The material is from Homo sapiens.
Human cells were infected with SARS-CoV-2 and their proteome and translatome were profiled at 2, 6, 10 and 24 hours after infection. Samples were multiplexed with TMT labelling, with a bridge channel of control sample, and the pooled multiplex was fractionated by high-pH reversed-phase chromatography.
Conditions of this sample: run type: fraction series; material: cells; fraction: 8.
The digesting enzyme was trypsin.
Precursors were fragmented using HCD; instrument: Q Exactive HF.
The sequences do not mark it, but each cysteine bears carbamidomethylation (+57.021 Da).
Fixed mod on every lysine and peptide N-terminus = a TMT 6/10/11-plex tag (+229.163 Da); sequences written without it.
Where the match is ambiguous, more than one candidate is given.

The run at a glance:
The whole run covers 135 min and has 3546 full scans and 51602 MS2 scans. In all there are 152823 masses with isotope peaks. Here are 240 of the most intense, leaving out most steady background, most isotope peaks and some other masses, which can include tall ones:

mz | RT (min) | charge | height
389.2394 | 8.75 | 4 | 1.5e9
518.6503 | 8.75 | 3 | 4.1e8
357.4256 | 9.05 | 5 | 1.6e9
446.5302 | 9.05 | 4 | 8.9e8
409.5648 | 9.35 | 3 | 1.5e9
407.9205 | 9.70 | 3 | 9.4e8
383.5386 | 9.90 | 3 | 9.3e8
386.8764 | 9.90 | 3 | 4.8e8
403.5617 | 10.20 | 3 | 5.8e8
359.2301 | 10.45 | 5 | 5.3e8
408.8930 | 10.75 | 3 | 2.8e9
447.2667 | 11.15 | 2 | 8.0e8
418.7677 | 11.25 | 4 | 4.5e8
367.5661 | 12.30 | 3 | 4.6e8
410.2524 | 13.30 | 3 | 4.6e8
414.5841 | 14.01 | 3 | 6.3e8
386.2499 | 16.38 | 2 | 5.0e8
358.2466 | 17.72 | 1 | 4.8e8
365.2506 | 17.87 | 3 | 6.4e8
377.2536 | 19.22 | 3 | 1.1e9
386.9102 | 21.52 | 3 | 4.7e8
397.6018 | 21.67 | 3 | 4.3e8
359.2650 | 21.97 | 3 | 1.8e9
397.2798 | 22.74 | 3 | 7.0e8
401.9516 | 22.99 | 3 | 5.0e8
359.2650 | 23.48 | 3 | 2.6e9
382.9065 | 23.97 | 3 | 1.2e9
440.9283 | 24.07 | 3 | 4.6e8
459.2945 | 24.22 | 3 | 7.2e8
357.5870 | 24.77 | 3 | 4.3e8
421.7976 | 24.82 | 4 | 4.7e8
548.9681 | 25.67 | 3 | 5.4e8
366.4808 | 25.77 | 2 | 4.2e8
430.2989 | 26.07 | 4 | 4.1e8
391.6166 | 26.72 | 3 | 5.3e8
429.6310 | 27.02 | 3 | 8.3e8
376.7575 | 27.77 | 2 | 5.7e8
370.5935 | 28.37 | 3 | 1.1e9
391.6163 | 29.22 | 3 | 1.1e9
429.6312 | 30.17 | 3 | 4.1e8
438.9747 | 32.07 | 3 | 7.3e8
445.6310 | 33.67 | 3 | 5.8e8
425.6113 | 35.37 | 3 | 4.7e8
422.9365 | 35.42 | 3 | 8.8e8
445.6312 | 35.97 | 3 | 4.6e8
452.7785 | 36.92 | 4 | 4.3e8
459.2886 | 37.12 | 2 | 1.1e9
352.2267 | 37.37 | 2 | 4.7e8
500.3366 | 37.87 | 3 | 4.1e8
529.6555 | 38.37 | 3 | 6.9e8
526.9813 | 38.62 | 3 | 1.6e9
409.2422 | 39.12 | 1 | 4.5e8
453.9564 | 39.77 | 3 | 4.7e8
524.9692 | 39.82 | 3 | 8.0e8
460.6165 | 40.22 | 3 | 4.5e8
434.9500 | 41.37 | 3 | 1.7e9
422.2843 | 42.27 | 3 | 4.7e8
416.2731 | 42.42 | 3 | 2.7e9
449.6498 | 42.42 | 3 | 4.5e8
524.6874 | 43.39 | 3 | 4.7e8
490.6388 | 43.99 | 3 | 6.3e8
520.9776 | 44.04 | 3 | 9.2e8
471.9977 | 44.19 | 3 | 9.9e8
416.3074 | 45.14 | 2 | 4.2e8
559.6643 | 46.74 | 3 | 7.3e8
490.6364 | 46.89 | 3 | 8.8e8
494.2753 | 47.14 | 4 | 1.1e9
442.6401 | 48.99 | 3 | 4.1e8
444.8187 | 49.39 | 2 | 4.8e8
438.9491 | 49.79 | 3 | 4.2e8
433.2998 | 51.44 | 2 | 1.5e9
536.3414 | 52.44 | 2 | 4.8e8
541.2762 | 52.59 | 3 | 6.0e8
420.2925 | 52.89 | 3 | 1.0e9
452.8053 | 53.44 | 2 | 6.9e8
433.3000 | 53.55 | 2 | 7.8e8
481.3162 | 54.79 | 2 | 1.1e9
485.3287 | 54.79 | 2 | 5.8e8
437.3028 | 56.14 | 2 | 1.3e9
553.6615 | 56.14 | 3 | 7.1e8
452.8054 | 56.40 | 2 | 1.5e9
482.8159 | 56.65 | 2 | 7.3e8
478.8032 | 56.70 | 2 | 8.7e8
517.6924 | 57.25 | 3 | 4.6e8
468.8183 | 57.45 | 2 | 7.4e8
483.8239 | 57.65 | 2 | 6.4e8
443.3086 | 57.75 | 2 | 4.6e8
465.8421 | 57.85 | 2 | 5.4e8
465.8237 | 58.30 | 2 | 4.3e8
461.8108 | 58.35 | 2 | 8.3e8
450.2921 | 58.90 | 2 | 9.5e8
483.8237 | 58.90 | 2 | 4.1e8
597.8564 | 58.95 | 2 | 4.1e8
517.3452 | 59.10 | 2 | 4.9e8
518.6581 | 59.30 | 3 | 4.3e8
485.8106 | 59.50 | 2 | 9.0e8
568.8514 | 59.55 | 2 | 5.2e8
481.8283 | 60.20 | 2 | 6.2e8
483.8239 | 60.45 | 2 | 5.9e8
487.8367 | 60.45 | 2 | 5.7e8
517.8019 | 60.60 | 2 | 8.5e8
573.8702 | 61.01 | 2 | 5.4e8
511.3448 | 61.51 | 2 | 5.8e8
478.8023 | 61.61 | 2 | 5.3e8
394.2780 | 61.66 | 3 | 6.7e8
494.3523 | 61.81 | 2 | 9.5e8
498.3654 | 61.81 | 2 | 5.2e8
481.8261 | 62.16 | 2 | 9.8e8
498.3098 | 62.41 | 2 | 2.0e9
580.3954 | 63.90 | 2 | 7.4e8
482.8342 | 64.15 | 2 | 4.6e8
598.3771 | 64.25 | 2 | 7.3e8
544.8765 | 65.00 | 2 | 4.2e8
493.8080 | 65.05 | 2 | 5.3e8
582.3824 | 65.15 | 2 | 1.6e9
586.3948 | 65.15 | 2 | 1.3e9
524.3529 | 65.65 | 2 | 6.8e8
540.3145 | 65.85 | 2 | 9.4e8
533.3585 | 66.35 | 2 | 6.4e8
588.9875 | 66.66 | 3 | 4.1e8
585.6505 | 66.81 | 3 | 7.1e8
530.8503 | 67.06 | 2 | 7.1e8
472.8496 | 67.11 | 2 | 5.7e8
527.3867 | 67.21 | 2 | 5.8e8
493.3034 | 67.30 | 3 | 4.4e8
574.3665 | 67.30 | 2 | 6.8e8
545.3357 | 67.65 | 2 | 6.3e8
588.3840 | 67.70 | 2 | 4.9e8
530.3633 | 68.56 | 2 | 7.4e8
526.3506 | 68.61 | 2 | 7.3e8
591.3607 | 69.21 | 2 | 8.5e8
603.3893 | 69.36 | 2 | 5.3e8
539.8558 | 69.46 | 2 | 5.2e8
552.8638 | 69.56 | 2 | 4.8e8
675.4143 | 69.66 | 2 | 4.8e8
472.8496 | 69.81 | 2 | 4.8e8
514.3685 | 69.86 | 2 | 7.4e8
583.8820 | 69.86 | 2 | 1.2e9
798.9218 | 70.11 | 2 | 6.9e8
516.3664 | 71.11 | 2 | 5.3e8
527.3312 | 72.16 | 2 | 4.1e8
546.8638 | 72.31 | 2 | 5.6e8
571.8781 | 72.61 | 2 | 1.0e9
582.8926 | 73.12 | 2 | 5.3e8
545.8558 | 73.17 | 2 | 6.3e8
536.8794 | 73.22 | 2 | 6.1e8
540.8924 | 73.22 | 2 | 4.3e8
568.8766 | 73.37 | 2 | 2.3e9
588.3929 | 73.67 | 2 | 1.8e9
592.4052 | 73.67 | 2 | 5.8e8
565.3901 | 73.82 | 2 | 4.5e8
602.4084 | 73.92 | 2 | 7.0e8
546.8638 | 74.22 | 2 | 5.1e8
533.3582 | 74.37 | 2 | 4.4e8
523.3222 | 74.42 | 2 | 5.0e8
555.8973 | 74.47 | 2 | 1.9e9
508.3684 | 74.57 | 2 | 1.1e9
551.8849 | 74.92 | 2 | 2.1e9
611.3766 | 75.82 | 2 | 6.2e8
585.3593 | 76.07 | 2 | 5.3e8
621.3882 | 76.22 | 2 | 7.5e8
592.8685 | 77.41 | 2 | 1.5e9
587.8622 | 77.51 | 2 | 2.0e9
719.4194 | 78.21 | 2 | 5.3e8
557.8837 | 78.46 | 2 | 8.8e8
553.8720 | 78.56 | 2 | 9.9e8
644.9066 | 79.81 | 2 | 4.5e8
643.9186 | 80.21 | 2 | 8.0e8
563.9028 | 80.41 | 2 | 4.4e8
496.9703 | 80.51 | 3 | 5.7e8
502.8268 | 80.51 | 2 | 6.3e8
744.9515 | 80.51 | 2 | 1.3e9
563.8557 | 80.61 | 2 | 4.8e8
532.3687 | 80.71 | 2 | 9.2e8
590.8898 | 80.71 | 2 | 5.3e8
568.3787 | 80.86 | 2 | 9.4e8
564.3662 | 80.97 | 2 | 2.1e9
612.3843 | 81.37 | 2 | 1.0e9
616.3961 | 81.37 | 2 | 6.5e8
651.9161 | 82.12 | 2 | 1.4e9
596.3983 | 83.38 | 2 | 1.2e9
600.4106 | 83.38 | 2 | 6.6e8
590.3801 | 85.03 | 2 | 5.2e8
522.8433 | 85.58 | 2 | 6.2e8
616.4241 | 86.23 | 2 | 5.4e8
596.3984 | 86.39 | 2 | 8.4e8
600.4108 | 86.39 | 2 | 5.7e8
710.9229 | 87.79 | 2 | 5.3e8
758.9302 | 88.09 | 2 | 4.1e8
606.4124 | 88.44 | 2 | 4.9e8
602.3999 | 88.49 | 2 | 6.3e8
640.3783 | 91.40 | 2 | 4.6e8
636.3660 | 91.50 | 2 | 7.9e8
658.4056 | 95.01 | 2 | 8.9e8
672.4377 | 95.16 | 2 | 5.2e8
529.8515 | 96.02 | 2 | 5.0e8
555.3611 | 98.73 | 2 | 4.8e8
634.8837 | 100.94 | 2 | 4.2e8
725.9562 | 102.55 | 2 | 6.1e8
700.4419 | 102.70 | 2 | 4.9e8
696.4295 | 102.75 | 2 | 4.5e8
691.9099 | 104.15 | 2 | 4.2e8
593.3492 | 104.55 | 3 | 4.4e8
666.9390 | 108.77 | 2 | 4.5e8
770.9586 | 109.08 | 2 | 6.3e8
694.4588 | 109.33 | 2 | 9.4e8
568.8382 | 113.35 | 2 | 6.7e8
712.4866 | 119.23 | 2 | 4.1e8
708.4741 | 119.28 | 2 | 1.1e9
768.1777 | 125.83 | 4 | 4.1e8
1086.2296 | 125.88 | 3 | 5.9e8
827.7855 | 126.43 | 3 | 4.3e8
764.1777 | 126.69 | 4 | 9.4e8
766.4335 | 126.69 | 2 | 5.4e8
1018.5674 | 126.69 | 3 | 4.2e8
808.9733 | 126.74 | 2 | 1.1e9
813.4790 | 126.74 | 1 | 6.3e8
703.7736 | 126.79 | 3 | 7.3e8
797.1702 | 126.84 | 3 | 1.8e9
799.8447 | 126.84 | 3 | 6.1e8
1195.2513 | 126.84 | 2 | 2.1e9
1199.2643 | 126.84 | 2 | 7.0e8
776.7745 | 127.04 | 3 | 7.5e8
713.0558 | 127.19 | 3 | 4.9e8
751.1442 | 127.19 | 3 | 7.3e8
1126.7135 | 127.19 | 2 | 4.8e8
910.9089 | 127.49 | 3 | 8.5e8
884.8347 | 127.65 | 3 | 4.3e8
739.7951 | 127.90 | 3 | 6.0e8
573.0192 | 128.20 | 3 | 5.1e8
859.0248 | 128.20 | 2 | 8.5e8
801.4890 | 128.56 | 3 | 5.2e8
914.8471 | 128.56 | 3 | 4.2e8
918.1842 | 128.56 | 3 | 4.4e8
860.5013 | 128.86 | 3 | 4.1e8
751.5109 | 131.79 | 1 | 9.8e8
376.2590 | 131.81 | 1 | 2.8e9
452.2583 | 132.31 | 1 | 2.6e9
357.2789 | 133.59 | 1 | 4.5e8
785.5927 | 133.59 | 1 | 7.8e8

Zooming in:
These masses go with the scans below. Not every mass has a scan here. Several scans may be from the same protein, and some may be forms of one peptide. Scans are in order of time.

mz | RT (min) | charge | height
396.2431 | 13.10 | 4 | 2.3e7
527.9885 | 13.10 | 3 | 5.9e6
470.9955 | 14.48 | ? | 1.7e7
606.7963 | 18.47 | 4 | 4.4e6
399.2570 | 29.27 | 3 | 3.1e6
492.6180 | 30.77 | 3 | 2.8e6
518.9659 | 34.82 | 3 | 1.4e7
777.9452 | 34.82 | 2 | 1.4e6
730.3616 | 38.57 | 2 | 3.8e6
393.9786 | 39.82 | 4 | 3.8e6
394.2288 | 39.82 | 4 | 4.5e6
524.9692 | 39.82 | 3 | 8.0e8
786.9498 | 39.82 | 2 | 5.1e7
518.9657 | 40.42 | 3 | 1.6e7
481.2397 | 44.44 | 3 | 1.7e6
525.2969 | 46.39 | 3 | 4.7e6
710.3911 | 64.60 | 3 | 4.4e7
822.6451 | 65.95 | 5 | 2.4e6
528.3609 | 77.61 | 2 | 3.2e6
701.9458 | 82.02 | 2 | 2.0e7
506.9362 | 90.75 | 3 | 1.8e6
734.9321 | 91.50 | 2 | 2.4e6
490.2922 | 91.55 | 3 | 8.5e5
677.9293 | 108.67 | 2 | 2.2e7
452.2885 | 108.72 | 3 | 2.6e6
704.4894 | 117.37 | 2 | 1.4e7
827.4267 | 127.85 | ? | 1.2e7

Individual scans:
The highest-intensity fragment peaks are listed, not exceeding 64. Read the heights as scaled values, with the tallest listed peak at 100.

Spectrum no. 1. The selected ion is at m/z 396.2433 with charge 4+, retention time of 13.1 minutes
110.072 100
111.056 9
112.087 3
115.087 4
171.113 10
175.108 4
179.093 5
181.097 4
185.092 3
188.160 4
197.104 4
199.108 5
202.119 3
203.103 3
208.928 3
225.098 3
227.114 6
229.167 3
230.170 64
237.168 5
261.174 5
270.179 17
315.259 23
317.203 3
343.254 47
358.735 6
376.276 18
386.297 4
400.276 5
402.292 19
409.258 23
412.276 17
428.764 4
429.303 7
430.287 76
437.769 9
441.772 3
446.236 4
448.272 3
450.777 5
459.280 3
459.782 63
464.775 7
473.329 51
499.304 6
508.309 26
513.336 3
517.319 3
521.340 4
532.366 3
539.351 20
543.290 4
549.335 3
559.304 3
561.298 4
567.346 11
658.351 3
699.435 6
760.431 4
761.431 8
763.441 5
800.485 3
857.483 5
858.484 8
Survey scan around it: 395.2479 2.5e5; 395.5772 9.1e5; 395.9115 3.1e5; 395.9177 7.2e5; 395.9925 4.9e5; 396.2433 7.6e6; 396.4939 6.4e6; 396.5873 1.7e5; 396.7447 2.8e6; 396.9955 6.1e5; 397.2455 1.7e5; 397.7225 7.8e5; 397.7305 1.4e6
Matched peaks: 376.276 (y1), 473.329 (y2), 237.168 (y2^2), 358.735 (y4^2), 409.258 (y5^2), 459.782 (y6^2), 508.309 (y7^2), 343.254 (b1), 430.287 (b2), 567.346 (b3), 699.435 (y4-NH3), 800.485 (y5-NH3), 450.777 (y6-H2O^2), 499.304 (y7-H2O^2), 412.276 (b2-H2O), 549.335 (b3-H2O), 315.259 (a1), 402.292 (a2), 539.351 (a3), 171.113 (int PT-CO), 175.108 (int TT-CO), 181.097 (int PT-H2O), 185.092 (int TT-H2O), 197.104 (int SH-CO), 199.108 (int PT), 203.103 (int TT), 225.098 (int SH), 446.236 (int TTSR), 543.290 (int PTTSR), 110.072 (H immonium), 112.087 (R-NH3 immonium), 230.170 (tag ion)
Matches: {"LSHPTTSRPK": "99%"}
From: SH3 domain-containing kinase-binding protein 1 (SH3KBP1, Q96B97)

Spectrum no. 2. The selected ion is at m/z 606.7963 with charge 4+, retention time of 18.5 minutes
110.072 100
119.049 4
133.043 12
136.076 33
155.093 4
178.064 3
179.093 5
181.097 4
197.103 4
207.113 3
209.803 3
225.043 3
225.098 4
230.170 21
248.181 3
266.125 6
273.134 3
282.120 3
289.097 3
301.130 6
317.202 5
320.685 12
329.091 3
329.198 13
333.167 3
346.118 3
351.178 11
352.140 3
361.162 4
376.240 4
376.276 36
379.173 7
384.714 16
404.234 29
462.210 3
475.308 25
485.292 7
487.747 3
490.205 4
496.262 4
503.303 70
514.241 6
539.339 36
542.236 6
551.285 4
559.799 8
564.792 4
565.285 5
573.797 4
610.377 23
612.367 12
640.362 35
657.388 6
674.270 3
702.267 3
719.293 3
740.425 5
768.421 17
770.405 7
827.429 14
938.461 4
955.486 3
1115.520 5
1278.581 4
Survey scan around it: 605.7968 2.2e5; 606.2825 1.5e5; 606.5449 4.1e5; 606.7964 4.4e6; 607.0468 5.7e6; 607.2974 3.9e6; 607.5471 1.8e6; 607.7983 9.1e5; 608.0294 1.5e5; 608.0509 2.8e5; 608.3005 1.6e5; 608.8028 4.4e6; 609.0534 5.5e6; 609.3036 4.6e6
Matched peaks: 376.276 (y1), 539.339 (y2), 610.377 (y3), 770.405 (y4), 827.429 (y5), 955.486 (y6), 1115.520 (y7), 1278.581 (y8), 317.202 (b1), 404.234 (b2), 503.303 (b3), 640.362 (b4), 320.685 (b4^2), 768.421 (b5), 384.714 (b5^2), 573.797 (b9^2), 938.461 (y6-NH3), 485.292 (b3-H2O), 496.262 (b8-H2O^2), 564.792 (b9-H2O^2), 565.285 (b9-NH3^2), 376.240 (a2), 475.308 (a3), 612.367 (a4), 740.425 (a5), 197.103 (int SH-CO), 225.098 (int SH), 266.125 (int HQ), 273.134 (int HY-CO), 282.120 (int GSH), 289.097 (int CQ), 301.130 (int HY), 346.118 (int CQG), 379.173 (int PGSH), 542.236 (int PGSHY), 702.267 (int PGSHYC), 110.072 (H immonium), 133.043 (C(cam) immonium), 136.076 (Y immonium), 230.170 (tag ion)
Matches: {"SSVHQPGSHYCQGCAYK": "99%"}
From: Cysteine-rich PDZ-binding protein (CRIPT, Q9P021)

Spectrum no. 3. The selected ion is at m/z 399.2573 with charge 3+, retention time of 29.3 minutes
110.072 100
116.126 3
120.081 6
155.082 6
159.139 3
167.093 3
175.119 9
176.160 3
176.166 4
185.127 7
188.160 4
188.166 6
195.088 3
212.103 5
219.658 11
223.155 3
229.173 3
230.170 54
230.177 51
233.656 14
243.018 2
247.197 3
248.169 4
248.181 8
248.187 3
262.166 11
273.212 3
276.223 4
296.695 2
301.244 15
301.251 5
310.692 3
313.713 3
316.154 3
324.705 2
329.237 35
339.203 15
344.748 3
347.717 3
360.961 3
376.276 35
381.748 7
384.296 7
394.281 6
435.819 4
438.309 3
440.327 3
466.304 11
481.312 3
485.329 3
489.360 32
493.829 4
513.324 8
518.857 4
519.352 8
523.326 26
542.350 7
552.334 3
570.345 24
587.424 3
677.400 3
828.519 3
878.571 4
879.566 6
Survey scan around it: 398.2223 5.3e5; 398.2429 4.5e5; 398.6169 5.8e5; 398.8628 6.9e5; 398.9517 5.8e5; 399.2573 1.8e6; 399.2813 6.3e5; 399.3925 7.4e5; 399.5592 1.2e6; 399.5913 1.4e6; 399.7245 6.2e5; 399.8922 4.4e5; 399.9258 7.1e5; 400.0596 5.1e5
Matched peaks: 376.276 (y1), 489.360 (y2), 313.713 (y3^2), 329.237 (b1), 513.324 (b3), 570.345 (b4), 552.334 (b4-H2O), 301.244 (a1), 485.329 (a3), 542.350 (a4), 167.093 (int GH-CO), 195.088 (int GH), 110.072 (H immonium), 230.170 (tag ion)
Matches: {"VPSGHLK": "95%"}
From: Activin receptor type-1B (ACVR1B, P36896)

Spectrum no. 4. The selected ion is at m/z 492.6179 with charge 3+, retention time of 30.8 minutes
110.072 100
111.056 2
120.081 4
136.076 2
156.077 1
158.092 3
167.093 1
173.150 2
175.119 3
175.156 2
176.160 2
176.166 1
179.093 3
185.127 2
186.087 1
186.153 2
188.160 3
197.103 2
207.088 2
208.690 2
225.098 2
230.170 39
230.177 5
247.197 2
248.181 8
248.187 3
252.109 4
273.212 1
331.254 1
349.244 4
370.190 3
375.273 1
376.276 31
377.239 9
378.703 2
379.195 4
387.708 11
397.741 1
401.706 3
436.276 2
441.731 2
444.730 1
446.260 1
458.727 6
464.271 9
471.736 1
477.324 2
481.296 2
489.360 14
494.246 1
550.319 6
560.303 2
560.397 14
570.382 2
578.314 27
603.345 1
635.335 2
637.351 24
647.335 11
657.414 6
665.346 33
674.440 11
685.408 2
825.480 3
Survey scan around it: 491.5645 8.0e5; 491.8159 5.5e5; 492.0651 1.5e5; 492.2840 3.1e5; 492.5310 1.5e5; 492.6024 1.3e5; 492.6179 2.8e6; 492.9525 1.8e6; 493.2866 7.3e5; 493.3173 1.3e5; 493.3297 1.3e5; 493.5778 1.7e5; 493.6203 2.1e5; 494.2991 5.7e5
Matched peaks: 376.276 (y1), 489.360 (y2), 560.397 (y3), 674.440 (y4), 377.239 (b1), 464.271 (b2), 578.314 (b3), 665.346 (b4), 401.706 (b5^2), 458.727 (b6^2), 494.246 (b7^2), 657.414 (y4-NH3), 397.741 (y5-NH3^2), 446.260 (b2-H2O), 560.303 (b3-H2O), 647.335 (b4-H2O), 349.244 (a1), 436.276 (a2), 550.319 (a3), 637.351 (a4), 158.092 (int NA-CO), 185.127 (int AL), 186.087 (int NA), 197.103 (int SH-CO), 207.088 (int SH-H2O), 225.098 (int SH), 252.109 (int HN), 110.072 (H immonium), 120.081 (F immonium), 230.170 (tag ion)
Matches: {"FSNSHNALK": "99%"}
From: Creatine kinase B-type (CKB, P12277)

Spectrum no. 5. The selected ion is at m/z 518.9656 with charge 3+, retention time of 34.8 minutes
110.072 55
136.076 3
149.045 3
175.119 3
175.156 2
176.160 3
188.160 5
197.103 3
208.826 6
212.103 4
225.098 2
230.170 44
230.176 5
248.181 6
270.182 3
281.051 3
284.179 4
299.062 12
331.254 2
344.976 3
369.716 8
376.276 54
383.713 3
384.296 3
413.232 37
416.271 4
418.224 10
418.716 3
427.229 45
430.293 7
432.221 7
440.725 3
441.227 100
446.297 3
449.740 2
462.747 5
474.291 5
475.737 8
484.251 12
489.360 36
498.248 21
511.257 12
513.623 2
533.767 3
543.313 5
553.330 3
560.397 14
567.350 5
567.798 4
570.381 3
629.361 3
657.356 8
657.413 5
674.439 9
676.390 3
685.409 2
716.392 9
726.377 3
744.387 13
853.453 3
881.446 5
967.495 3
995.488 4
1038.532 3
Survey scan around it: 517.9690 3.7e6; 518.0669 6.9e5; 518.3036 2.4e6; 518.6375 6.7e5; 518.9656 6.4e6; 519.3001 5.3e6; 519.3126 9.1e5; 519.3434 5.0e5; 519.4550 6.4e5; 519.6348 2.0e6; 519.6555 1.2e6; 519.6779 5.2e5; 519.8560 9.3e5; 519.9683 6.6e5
Relative to scan 4, this peptide measures about 79.04 Da heavier. The peaks in common include scan 4's y1, y2, y3 and y4. Shifted by that mass, divided by the ion's charge: that scan's b2 to 543.313 (b3 here), b3 to 657.356 (b4 here), b4 to 744.387 (b5 here), b5^2 to 441.227 (b6^2 here), b6^2 to 498.248 (b7^2 here).
Matched peaks: 376.276 (y1), 489.360 (y2), 560.397 (y3), 674.439 (y4), 474.291 (b2), 543.313 (b3), 657.356 (b4), 744.387 (b5), 881.446 (b6), 441.227 (b6^2), 995.488 (b7), 498.248 (b7^2), 533.767 (b8^2), 657.413 (y4-NH3), 726.377 (b5-H2O), 432.221 (b6-H2O^2), 446.297 (a2), 629.361 (a4), 716.392 (a5), 853.453 (a6), 967.495 (a7), 197.103 (int SH-CO), 225.098 (int SH), 110.072 (H immonium), 230.170 (tag ion)
Matches: {"PFS[-18.0106]NSHNALK": "85%"}
From: Creatine kinase B-type (CKB, P12277)

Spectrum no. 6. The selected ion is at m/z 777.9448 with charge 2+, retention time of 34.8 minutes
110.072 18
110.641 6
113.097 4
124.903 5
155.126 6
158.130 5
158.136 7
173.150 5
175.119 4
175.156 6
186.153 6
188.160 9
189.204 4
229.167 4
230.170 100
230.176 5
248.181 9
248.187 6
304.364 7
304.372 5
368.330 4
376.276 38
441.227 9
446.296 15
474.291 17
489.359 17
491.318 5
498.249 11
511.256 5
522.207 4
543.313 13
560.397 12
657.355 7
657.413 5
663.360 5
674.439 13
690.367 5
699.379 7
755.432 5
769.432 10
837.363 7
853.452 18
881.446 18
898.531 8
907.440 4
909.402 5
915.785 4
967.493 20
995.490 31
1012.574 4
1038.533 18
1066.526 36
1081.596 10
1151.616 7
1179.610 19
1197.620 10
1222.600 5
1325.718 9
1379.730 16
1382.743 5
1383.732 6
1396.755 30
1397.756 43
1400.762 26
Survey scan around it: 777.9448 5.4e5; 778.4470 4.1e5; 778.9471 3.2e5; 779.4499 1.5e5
Same neutral mass as scan 5, at another charge and at about the same time. Shared peaks include scan 5's b6, b6^2, b7, b7^2, y1, y2, y3 and y4.
Matched peaks: 376.276 (y1), 489.359 (y2), 560.397 (y3), 674.439 (y4), 898.531 (y6), 1012.574 (y7), 1081.596 (y8), 474.291 (b2), 543.313 (b3), 657.355 (b4), 881.446 (b6), 441.227 (b6^2), 995.490 (b7), 498.249 (b7^2), 1066.526 (b8), 1179.610 (b9), 657.413 (y4-NH3), 446.296 (a2), 853.452 (a6), 967.493 (a7), 1038.533 (a8), 1151.616 (a9), 769.432 (parent-NH3^2), 110.072 (H immonium), 230.170 (tag ion)
Matches: {"PFS[-18.0106]NSHNALK": "90%"}
From: Creatine kinase B-type (CKB, P12277)

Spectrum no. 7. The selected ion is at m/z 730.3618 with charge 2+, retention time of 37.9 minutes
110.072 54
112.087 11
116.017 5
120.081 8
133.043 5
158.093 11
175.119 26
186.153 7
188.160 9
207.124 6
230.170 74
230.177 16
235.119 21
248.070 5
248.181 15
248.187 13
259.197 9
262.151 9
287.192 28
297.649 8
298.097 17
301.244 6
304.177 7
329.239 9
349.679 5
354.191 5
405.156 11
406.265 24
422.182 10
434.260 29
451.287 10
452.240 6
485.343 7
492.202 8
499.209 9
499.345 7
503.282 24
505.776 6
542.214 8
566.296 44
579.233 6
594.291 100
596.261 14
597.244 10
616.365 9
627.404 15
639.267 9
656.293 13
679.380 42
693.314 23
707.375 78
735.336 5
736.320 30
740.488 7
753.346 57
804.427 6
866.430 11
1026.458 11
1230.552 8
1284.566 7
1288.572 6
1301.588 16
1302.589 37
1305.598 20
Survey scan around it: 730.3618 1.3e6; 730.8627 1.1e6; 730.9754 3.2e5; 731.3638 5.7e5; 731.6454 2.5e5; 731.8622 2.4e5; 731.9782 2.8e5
Matched peaks: 175.119 (y1), 262.151 (y2), 422.182 (y3), 656.293 (y5), 753.346 (y6), 866.430 (y7), 1026.458 (y8), 287.192 (b1), 434.260 (b2), 594.291 (b3), 707.375 (b4), 804.427 (b5), 158.093 (y1-NH3), 405.156 (y3-NH3), 542.214 (y4-NH3), 639.267 (y5-NH3), 735.336 (y6-H2O), 736.320 (y6-NH3), 259.197 (a1), 406.265 (a2), 566.296 (a3), 679.380 (a4), 207.124 (int PH-CO), 235.119 (int PH), 248.070 (int CS), 298.097 (int HC), 492.202 (int PPHC), 579.233 (int PPHCS), 110.072 (H immonium), 112.087 (R-NH3 immonium), 120.081 (F immonium), 133.043 (C(cam) immonium), 230.170 (tag ion)
Matches: {"GFCLPPHCSR": "99%"}
From: Creatine kinase B-type (CKB, P12277)

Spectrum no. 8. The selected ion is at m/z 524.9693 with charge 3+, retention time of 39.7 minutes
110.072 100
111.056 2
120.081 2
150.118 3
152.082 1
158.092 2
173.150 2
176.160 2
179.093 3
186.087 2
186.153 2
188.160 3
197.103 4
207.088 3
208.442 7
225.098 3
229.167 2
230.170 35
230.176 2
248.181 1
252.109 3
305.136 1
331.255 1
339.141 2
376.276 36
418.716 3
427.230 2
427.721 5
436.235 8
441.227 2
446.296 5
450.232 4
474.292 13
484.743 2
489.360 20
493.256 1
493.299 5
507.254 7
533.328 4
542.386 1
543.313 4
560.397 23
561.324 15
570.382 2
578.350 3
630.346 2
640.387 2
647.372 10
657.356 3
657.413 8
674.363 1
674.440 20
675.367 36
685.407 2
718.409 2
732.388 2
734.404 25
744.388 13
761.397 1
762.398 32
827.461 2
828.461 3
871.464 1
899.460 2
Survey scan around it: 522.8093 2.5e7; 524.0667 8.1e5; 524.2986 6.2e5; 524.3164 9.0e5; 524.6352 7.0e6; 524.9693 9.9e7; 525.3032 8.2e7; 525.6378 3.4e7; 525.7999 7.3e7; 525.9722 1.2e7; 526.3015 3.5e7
Against scan 6, the neutral mass is about 18.01 Da heavier. The peaks in common include that scan's b2, y1, y2, y3 and y4. Shifted by that mass, divided by the ion's charge: that scan's b3 to 561.324, b4 to 675.367, b6 to 899.460, b6^2 to 450.232, b7^2 to 507.254.
Matched peaks: 376.276 (y1), 489.360 (y2), 560.397 (y3), 674.440 (y4), 474.292 (b2), 561.324 (b3), 675.367 (b4), 762.398 (b5), 899.460 (b6), 450.232 (b6^2), 507.254 (b7^2), 542.386 (y3-H2O), 657.413 (y4-NH3), 543.313 (b3-H2O), 657.356 (b4-H2O), 744.388 (b5-H2O), 441.227 (b6-H2O^2), 446.296 (a2), 533.328 (a3), 647.372 (a4), 734.404 (a5), 871.464 (a6), 158.092 (int NA-CO), 186.087 (int NA), 197.103 (int SH-CO), 207.088 (int SH-H2O), 225.098 (int SH), 252.109 (int HN), 339.141 (int NSH), 110.072 (H immonium), 120.081 (F immonium), 230.170 (tag ion)
Matches: {"PFSNSHNALK": "99%"}
From: Creatine kinase B-type (CKB, P12277)

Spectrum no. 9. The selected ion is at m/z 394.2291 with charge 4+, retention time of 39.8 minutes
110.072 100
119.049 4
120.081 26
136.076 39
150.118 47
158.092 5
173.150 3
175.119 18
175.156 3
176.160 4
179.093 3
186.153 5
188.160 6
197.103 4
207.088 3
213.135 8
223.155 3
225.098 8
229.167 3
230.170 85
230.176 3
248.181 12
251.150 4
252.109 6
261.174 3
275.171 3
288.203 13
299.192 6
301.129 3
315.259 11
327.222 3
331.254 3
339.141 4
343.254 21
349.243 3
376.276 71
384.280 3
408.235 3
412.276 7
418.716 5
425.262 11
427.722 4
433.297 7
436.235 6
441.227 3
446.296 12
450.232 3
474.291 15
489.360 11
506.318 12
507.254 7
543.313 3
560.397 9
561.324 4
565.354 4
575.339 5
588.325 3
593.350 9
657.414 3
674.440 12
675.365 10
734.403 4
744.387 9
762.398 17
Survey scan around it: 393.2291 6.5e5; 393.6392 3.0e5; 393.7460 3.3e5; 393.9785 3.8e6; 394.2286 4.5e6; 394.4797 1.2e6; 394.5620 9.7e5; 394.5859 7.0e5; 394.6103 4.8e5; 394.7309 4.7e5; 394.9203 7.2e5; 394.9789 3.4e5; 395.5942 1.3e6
Matched peaks: 376.276 (y1), 489.360 (y2), 560.397 (y3), 674.440 (y4), 327.222 (b1), 474.291 (b2), 561.324 (b3), 675.365 (b4), 762.398 (b5), 450.232 (b6^2), 507.254 (b7^2), 657.414 (y4-NH3), 543.313 (b3-H2O), 744.387 (b5-H2O), 441.227 (b6-H2O^2), 446.296 (a2), 734.403 (a5), 197.103 (int SH-CO), 207.088 (int SH-H2O), 225.098 (int SH), 252.109 (int HN), 339.141 (int NSH), 110.072 (H immonium), 120.081 (F immonium), 230.170 (tag ion)
Matches: {"PFSNSHNALK picked at isotope +1": "99%"}
From: Creatine kinase B-type (CKB, P12277)

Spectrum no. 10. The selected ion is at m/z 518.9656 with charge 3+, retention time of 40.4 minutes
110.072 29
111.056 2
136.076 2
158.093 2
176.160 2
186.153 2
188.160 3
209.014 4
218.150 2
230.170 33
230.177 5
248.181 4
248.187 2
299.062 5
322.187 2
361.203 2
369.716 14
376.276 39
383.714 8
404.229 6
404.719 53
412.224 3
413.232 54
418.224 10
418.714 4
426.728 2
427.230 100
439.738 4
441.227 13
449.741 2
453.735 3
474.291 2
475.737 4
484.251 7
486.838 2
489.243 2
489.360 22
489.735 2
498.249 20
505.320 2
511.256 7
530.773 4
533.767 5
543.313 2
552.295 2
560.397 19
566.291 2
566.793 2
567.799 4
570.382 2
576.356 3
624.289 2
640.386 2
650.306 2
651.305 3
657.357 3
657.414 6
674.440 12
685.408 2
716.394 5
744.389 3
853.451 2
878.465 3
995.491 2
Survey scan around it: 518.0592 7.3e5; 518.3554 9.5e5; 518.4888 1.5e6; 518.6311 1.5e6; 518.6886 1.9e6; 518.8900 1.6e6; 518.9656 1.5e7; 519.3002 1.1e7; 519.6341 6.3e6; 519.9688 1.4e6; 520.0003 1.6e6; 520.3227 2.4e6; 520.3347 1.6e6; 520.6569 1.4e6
The same precursor as scan 5, but 6 min later. The peaks in common include that scan's b6^2, b7, b7^2, b8^2, y1, y2, y3 and y4.
Matched peaks: 376.276 (y1), 489.360 (y2), 560.397 (y3), 674.440 (y4), 361.203 (y8^3), 474.291 (b2), 543.313 (b3), 657.357 (b4), 744.389 (b5), 441.227 (b6^2), 995.491 (b7), 498.249 (b7^2), 533.767 (b8^2), 657.414 (y4-NH3), 489.243 (b7-H2O^2), 489.735 (b7-NH3^2), 716.394 (a5), 110.072 (H immonium), 230.170 (tag ion)
Matches: {"PFS[-18.0106]NSHNALK": "80%", "PFSNS[-18.0106]HNALK": "10%"}
From: Creatine kinase B-type (CKB, P12277)

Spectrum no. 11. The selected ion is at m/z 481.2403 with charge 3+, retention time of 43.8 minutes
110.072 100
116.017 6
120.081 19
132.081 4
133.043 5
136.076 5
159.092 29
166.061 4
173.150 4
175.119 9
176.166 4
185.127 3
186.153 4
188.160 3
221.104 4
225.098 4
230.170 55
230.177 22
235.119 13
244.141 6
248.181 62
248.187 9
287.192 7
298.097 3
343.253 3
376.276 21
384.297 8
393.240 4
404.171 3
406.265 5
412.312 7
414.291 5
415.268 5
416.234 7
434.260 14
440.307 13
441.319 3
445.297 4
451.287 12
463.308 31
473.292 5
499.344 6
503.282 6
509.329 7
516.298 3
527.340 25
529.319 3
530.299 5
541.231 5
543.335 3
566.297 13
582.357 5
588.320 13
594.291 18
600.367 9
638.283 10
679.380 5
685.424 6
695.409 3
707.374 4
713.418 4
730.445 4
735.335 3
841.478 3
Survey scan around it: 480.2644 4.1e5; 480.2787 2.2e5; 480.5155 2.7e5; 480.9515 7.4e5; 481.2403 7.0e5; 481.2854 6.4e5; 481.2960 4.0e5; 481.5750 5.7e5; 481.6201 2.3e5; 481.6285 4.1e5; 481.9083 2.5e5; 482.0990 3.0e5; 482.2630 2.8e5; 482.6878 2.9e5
Compared with scan 7, the neutral mass is about 18.01 Da lighter. Shared peaks include that scan's b1, b2, b3, b4 and y1. Shifted by that mass: scan 7's y2 to 244.141, y3 to 404.171, y5 to 638.283, y6 to 735.335.
Matched peaks: 175.119 (y1), 244.141 (y2), 404.171 (y3), 541.231 (y4), 638.283 (y5), 735.335 (y6), 287.192 (b1), 434.260 (b2), 594.291 (b3), 707.374 (b4), 406.265 (a2), 566.297 (a3), 679.380 (a4), 110.072 (H immonium), 120.081 (F immonium), 133.043 (C(cam) immonium), 230.170 (tag ion)
Matches: {"GFCLPPHCS[-18.0106]R": "75%"}
From: Creatine kinase B-type (CKB, P12277), if the peptide is right

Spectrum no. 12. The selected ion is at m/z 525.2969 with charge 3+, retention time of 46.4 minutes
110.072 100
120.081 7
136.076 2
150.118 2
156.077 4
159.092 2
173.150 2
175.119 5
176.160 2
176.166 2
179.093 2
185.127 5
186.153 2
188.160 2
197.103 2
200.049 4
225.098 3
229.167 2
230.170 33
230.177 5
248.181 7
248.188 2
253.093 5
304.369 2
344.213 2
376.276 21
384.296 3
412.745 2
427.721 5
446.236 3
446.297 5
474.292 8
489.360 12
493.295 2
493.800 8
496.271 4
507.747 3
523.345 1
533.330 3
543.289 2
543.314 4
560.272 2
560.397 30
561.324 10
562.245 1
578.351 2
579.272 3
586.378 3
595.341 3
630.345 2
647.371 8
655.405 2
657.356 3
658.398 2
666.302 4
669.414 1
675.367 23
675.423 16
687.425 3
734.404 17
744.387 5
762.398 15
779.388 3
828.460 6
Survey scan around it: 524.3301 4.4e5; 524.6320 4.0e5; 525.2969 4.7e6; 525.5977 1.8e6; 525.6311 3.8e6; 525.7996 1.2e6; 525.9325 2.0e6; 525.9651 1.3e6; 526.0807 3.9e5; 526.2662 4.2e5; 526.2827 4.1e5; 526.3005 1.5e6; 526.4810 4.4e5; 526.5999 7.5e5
Relative to scan 8, the neutral mass is about 0.98 Da heavier. Shared peaks include scan 8's b2, b3, b4, b5, y1, y2 and y3. Shifted by that mass, divided by the ion's charge: that scan's b7^2 to 507.747, y4 to 675.423.
Matched peaks: 376.276 (y1), 489.360 (y2), 560.397 (y3), 675.423 (y4), 474.292 (b2), 561.324 (b3), 675.367 (b4), 762.398 (b5), 507.747 (b7^2), 658.398 (y4-NH3), 543.314 (b3-H2O), 657.356 (b4-H2O), 744.387 (b5-H2O), 446.297 (a2), 533.330 (a3), 647.371 (a4), 734.404 (a5), 185.127 (int AL), 197.103 (int SH-CO), 225.098 (int SH), 253.093 (int HN[+0.9840]), 110.072 (H immonium), 120.081 (F immonium), 230.170 (tag ion)
Matches: {"PFSNSHN[+0.9840]ALK": "99%"}
From: Creatine kinase B-type (CKB, P12277)

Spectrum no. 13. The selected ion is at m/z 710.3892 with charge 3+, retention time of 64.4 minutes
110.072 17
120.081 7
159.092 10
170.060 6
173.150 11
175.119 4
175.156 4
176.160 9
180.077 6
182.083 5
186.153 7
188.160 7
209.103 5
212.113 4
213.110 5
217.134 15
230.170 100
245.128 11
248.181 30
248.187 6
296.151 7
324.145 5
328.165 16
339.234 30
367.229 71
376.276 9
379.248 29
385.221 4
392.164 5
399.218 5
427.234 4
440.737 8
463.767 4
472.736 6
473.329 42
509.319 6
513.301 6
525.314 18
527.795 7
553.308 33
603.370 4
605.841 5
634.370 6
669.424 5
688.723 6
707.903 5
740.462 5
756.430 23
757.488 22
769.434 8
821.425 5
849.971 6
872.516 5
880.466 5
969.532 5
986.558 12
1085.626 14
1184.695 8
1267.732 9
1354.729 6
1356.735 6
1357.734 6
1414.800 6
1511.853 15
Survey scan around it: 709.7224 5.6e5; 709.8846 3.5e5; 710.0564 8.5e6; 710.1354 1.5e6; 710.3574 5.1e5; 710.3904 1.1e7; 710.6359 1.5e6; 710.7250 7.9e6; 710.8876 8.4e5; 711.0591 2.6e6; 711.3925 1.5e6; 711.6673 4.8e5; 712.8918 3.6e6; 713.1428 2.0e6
Matched peaks: no assignments
Matches: not identified
Some peaks fit a peptide that may have been co-isolated: HWPFM[+15.9949]VVNDAGRPK (3+), giving 376.276 (y1), 473.329 (y2), 553.308 (b2), 757.488 (y5), 872.516 (y6), 986.558 (y7), 1085.626 (y8), 1184.695 (y9)

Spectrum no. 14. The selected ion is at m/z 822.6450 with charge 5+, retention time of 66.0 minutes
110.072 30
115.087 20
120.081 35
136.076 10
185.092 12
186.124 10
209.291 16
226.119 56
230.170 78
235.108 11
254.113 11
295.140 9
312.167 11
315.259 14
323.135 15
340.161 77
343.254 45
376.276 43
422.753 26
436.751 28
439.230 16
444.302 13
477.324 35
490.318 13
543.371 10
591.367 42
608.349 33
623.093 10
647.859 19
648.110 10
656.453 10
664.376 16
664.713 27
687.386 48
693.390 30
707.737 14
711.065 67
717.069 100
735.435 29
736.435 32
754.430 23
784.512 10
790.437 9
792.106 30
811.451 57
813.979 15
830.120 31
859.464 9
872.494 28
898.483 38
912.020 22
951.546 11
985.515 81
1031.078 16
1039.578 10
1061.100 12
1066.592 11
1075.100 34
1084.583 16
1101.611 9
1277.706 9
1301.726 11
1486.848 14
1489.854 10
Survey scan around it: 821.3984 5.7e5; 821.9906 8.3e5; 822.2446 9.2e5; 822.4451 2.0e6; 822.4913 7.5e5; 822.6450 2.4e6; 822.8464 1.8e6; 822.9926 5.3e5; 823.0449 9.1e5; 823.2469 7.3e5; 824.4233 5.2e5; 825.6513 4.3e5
Matched peaks: 376.276 (y1), 477.324 (y2), 591.367 (y3), 754.430 (y4), 811.451 (y5), 898.483 (y6), 985.515 (y7), 1084.583 (y8), 343.254 (b1), 735.435 (b5), 872.494 (b6), 436.751 (b6^2), 912.020 (b14^2), 608.349 (b14^3), 664.376 (b16^3), 1039.578 (b17^2), 693.390 (b17^3), 1075.100 (b18^2), 717.069 (b18^3), 792.106 (b20^3), 830.120 (b21^3), 315.259 (a1), 185.092 (int PS), 226.119 (int PQ), 235.108 (int FS), 340.161 (int PQN), 439.230 (int PQNV), 110.072 (H immonium), 120.081 (F immonium), 136.076 (Y immonium), 230.170 (tag ion), 664.713 (b16^3 iso1), 736.435 (b5 iso1)
Matches: {"LPHSAHPSGKPPSAPASAPQNVFSTTVSSGYNTK picked at isotope +2": "95%"}
From: Partitioning defective 3 homolog (PARD3, Q8TEW0)

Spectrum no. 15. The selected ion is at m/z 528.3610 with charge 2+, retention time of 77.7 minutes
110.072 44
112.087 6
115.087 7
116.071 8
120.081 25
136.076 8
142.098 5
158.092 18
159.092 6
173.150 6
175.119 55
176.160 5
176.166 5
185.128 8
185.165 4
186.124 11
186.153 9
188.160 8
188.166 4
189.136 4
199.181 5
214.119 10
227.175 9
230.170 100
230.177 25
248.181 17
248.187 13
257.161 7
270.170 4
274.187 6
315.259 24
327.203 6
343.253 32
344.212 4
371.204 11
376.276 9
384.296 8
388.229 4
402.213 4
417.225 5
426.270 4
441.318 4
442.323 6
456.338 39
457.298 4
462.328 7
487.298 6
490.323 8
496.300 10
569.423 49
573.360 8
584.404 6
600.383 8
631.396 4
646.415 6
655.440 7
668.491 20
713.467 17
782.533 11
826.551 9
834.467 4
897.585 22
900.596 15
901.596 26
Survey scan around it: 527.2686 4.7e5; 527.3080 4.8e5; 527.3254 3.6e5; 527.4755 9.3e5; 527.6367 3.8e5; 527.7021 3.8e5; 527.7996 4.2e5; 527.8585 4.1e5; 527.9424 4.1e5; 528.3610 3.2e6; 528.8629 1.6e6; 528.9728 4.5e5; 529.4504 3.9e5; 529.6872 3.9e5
Matched peaks: 175.119 (y1), 274.187 (y2), 388.229 (y3), 487.298 (y4), 600.383 (y5), 713.467 (y6), 343.253 (b1), 456.338 (b2), 569.423 (b3), 668.491 (b4), 782.533 (b5), 158.092 (y1-NH3), 257.161 (y2-NH3), 371.204 (y3-NH3), 315.259 (a1), 327.203 (int LVN), 426.270 (int LVNV), 112.087 (R-NH3 immonium), 230.170 (tag ion)
Matches: {"IILVNVR": "99%"}
From: Tetratricopeptide repeat protein 27 (TTC27, Q6P3X3)

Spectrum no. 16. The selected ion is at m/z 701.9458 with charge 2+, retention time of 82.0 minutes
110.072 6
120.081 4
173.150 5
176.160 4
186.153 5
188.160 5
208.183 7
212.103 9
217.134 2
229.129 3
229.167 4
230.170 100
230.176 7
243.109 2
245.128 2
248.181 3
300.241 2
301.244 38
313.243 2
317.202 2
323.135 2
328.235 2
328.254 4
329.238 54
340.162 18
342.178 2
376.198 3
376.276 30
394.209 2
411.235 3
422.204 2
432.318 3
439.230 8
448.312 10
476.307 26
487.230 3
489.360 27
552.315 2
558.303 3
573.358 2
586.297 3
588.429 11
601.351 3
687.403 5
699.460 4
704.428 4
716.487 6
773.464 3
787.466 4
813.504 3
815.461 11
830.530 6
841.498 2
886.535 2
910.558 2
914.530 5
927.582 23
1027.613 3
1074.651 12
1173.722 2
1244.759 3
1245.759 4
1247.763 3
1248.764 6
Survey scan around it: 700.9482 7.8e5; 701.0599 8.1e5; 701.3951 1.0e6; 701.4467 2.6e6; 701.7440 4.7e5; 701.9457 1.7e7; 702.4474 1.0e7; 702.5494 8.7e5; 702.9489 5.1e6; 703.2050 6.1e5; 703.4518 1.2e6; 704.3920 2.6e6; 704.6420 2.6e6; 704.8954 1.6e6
Matched peaks: 376.276 (y1), 489.360 (y2), 588.429 (y3), 716.487 (y4), 830.530 (y5), 927.582 (y6), 1074.651 (y7), 329.238 (b1), 476.307 (b2), 573.358 (b3), 687.403 (b4), 815.461 (b5), 914.530 (b6), 1027.613 (b7), 699.460 (y4-NH3), 813.504 (y5-NH3), 910.558 (y6-NH3), 301.244 (a1), 448.312 (a2), 787.466 (a5), 886.535 (a6), 212.103 (int PN), 217.134 (int FP-CO), 243.109 (int NQ), 245.128 (int FP), 340.162 (int PNQ), 342.178 (int NQV), 439.230 (int PNQV), 487.230 (int FPNQ), 552.315 (int PNQVL), 120.081 (F immonium), 230.170 (tag ion)
Matches: {"VFPNQVLK": "99%"}
From: Large ribosomal subunit protein uL10m (MRPL10, Q7Z7H8)

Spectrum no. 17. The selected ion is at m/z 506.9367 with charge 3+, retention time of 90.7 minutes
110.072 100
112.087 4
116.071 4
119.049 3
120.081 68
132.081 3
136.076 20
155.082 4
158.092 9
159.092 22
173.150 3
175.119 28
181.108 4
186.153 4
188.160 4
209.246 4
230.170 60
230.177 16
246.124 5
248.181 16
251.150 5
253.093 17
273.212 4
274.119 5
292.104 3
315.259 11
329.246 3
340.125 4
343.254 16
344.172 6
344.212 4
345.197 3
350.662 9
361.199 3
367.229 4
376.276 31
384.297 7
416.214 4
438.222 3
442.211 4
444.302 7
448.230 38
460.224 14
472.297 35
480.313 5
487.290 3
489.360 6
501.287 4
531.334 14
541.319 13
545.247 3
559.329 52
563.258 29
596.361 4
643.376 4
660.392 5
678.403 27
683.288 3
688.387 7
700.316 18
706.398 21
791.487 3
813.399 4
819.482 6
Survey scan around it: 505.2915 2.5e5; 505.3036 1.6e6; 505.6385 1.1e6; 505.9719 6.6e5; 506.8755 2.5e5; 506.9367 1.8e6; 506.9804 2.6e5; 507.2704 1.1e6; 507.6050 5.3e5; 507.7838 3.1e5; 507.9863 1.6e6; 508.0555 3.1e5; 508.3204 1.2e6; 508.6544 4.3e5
Matched peaks: 175.119 (y1), 361.199 (y2), 448.230 (y3), 563.258 (y4), 700.316 (y5), 350.662 (y5^2), 813.399 (y6), 343.254 (b1), 472.297 (b2), 559.329 (b3), 706.398 (b4), 819.482 (b5), 158.092 (y1-NH3), 344.172 (y2-NH3), 545.247 (y4-H2O), 683.288 (y5-NH3), 541.319 (b3-H2O), 688.387 (b4-H2O), 315.259 (a1), 444.302 (a2), 531.334 (a3), 678.403 (a4), 791.487 (a5), 246.124 (int SW-CO), 251.150 (int LH), 253.093 (int HD), 274.119 (int SW), 340.125 (int HDS), 110.072 (H immonium), 112.087 (R-NH3 immonium), 120.081 (F immonium), 159.092 (W immonium), 230.170 (tag ion)
Matches: {"LESFLHDSWR": "99%"}
From: Ribosomal protein uL30-like (RPL7L1, Q6DKI1)

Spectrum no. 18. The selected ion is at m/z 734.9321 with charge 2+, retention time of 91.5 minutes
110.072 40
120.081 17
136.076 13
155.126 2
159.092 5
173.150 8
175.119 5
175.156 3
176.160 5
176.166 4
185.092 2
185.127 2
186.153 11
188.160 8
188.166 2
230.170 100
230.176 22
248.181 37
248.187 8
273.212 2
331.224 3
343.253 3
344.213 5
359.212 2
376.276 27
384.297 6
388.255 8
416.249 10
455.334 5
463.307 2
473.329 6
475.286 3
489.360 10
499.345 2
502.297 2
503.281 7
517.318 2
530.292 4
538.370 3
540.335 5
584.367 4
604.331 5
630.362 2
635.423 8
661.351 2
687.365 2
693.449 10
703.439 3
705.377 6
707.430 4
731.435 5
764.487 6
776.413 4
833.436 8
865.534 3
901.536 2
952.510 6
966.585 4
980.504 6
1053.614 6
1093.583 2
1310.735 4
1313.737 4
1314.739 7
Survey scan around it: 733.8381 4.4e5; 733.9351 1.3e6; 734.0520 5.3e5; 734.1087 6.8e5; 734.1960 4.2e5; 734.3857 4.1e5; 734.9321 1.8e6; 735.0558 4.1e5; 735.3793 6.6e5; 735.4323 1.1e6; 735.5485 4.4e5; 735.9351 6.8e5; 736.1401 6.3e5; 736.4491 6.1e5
Matched peaks: 376.276 (y1), 489.360 (y2), 693.449 (y4), 764.487 (y5), 865.534 (y6), 966.585 (y7), 1053.614 (y8), 416.249 (b1), 503.281 (b2), 604.331 (b3), 705.377 (b4), 776.413 (b5), 833.436 (b6), 980.504 (b7), 1093.583 (b8), 687.365 (b4-H2O), 388.255 (a1), 475.286 (a2), 952.510 (a7), 120.081 (F immonium), 159.092 (W immonium), 230.170 (tag ion)
Matches: {"WSTTAGFLK": "99%"}
From: Partitioning defective 3 homolog (PARD3, Q8TEW0)

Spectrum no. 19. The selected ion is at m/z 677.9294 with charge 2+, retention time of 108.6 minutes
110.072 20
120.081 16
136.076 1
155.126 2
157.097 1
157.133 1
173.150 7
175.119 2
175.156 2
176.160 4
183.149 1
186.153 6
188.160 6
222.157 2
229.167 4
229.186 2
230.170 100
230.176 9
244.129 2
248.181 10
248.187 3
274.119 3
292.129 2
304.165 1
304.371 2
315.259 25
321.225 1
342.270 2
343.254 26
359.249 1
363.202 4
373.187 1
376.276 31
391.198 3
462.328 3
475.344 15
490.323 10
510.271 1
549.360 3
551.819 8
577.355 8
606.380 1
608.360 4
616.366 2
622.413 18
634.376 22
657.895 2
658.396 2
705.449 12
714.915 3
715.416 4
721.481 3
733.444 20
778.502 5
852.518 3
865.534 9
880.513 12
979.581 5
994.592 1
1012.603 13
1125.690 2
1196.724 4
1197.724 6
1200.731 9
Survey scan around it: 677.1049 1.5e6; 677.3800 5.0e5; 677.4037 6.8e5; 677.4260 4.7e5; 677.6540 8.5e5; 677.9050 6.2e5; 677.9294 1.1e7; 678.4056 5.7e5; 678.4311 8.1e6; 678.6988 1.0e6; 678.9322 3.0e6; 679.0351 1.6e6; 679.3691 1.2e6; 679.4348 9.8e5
Matched peaks: 376.276 (y1), 475.344 (y2), 622.413 (y3), 721.481 (y4), 778.502 (y5), 865.534 (y6), 1012.603 (y7), 343.254 (b1), 490.323 (b2), 577.355 (b3), 634.376 (b4), 733.444 (b5), 880.513 (b6), 979.581 (b7), 359.249 (y1-NH3), 994.592 (y7-H2O), 616.366 (b4-H2O), 315.259 (a1), 462.328 (a2), 549.360 (a3), 606.380 (a4), 705.449 (a5), 852.518 (a6), 157.097 (int GV), 244.129 (int SGV), 274.119 (int FSG-H2O), 292.129 (int FSG), 304.165 (int GVF), 391.198 (int FSGV), 120.081 (F immonium), 230.170 (tag ion)
Matches: {"IFSGVFVK": "99%"}
From: Ribosomal protein uL30-like (RPL7L1, Q6DKI1)

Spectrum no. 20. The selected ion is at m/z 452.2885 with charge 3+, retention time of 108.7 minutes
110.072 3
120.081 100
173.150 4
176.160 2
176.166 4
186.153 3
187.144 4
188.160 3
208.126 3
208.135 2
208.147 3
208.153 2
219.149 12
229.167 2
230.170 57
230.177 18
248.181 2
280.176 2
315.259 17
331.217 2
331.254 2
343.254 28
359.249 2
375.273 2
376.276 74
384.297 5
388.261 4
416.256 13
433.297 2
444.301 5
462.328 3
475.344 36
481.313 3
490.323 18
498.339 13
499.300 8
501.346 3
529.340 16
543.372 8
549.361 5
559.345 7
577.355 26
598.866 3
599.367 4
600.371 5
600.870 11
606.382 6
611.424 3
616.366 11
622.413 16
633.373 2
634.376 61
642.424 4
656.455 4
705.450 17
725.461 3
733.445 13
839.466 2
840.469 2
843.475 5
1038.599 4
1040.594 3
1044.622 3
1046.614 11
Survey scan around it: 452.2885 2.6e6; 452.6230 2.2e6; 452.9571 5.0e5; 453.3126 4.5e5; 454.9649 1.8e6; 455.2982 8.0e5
Same neutral mass as scan 19, at another charge and at about the same time. Shared peaks include that scan's b1, b2, b3, b4, b5, y1, y2 and y3.
Matched peaks: 376.276 (y1), 475.344 (y2), 622.413 (y3), 343.254 (b1), 490.323 (b2), 577.355 (b3), 634.376 (b4), 733.445 (b5), 359.249 (y1-NH3), 559.345 (b3-H2O), 616.366 (b4-H2O), 315.259 (a1), 462.328 (a2), 549.361 (a3), 606.382 (a4), 705.450 (a5), 120.081 (F immonium), 230.170 (tag ion)
Matches: {"IFSGVFVK": "99%"}
From: Ribosomal protein uL30-like (RPL7L1, Q6DKI1)

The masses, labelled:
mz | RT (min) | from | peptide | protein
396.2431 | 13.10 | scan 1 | LSHPTTSRPK | SH3KBP1
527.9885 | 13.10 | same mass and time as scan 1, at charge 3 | LSHPTTSRPK | SH3KBP1
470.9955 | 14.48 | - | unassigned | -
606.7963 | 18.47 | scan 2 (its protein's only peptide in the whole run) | SSVHQPGSHYCQGCAYK | CRIPT (rests on one peptide)
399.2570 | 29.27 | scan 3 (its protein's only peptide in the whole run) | VPSGHLK | ACVR1B (rests on one peptide)
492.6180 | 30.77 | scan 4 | FSNSHNALK | CKB
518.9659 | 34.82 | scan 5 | PFS[-18.0106]NSHNALK | CKB
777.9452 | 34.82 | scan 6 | PFS[-18.0106]NSHNALK | CKB
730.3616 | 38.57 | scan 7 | GFCLPPHCSR | CKB
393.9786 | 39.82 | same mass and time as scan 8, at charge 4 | PFSNSHNALK | CKB
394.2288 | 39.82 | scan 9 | PFSNSHNALK picked at isotope +1 | CKB
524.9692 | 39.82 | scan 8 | PFSNSHNALK | CKB
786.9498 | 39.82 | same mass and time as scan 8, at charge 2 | PFSNSHNALK | CKB
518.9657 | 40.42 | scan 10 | PFS[-18.0106]NSHNALK (site uncertain) | CKB
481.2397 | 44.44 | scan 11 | GFCLPPHCS[-18.0106]R (uncertain) | CKB, if the peptide is right
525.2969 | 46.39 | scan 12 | PFSNSHN[+0.9840]ALK | CKB
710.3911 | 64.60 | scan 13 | unassigned | -
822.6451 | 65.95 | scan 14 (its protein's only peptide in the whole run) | LPHSAHPSGKPPSAPASAPQNVFSTTVSSGYNTK picked at isotope +2 | PARD3 (rests on one peptide)
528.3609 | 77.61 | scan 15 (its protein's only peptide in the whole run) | IILVNVR | TTC27 (rests on one peptide)
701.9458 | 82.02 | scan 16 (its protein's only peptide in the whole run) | VFPNQVLK | MRPL10 (rests on one peptide)
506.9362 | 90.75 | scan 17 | LESFLHDSWR | RPL7L1
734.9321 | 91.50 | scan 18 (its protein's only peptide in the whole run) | WSTTAGFLK | PARD3 (rests on one peptide)
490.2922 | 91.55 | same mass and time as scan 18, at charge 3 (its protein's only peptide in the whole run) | WSTTAGFLK | PARD3 (rests on one peptide)
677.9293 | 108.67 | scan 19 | IFSGVFVK | RPL7L1
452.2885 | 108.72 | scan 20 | IFSGVFVK | RPL7L1
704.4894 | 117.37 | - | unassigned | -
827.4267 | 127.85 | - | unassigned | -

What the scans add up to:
- Scans 4, 5, 6, 7, 8, 9, 10 and 12: 3 peptides of Creatine kinase B-type (CKB, P12277). These scans cover residues 2-11 and 139-148 of its 381 residues. Scan 11 may belong here too.
- Scans 14 and 18: 2 peptides of Partitioning defective 3 homolog (PARD3, Q8TEW0). These scans cover residues 173-181 and 421-454 of its 1356 residues.
- Scans 17, 19 and 20: 2 peptides of Ribosomal protein uL30-like (RPL7L1, Q6DKI1). These scans cover residues 61-70 and 124-131 of its 255 residues.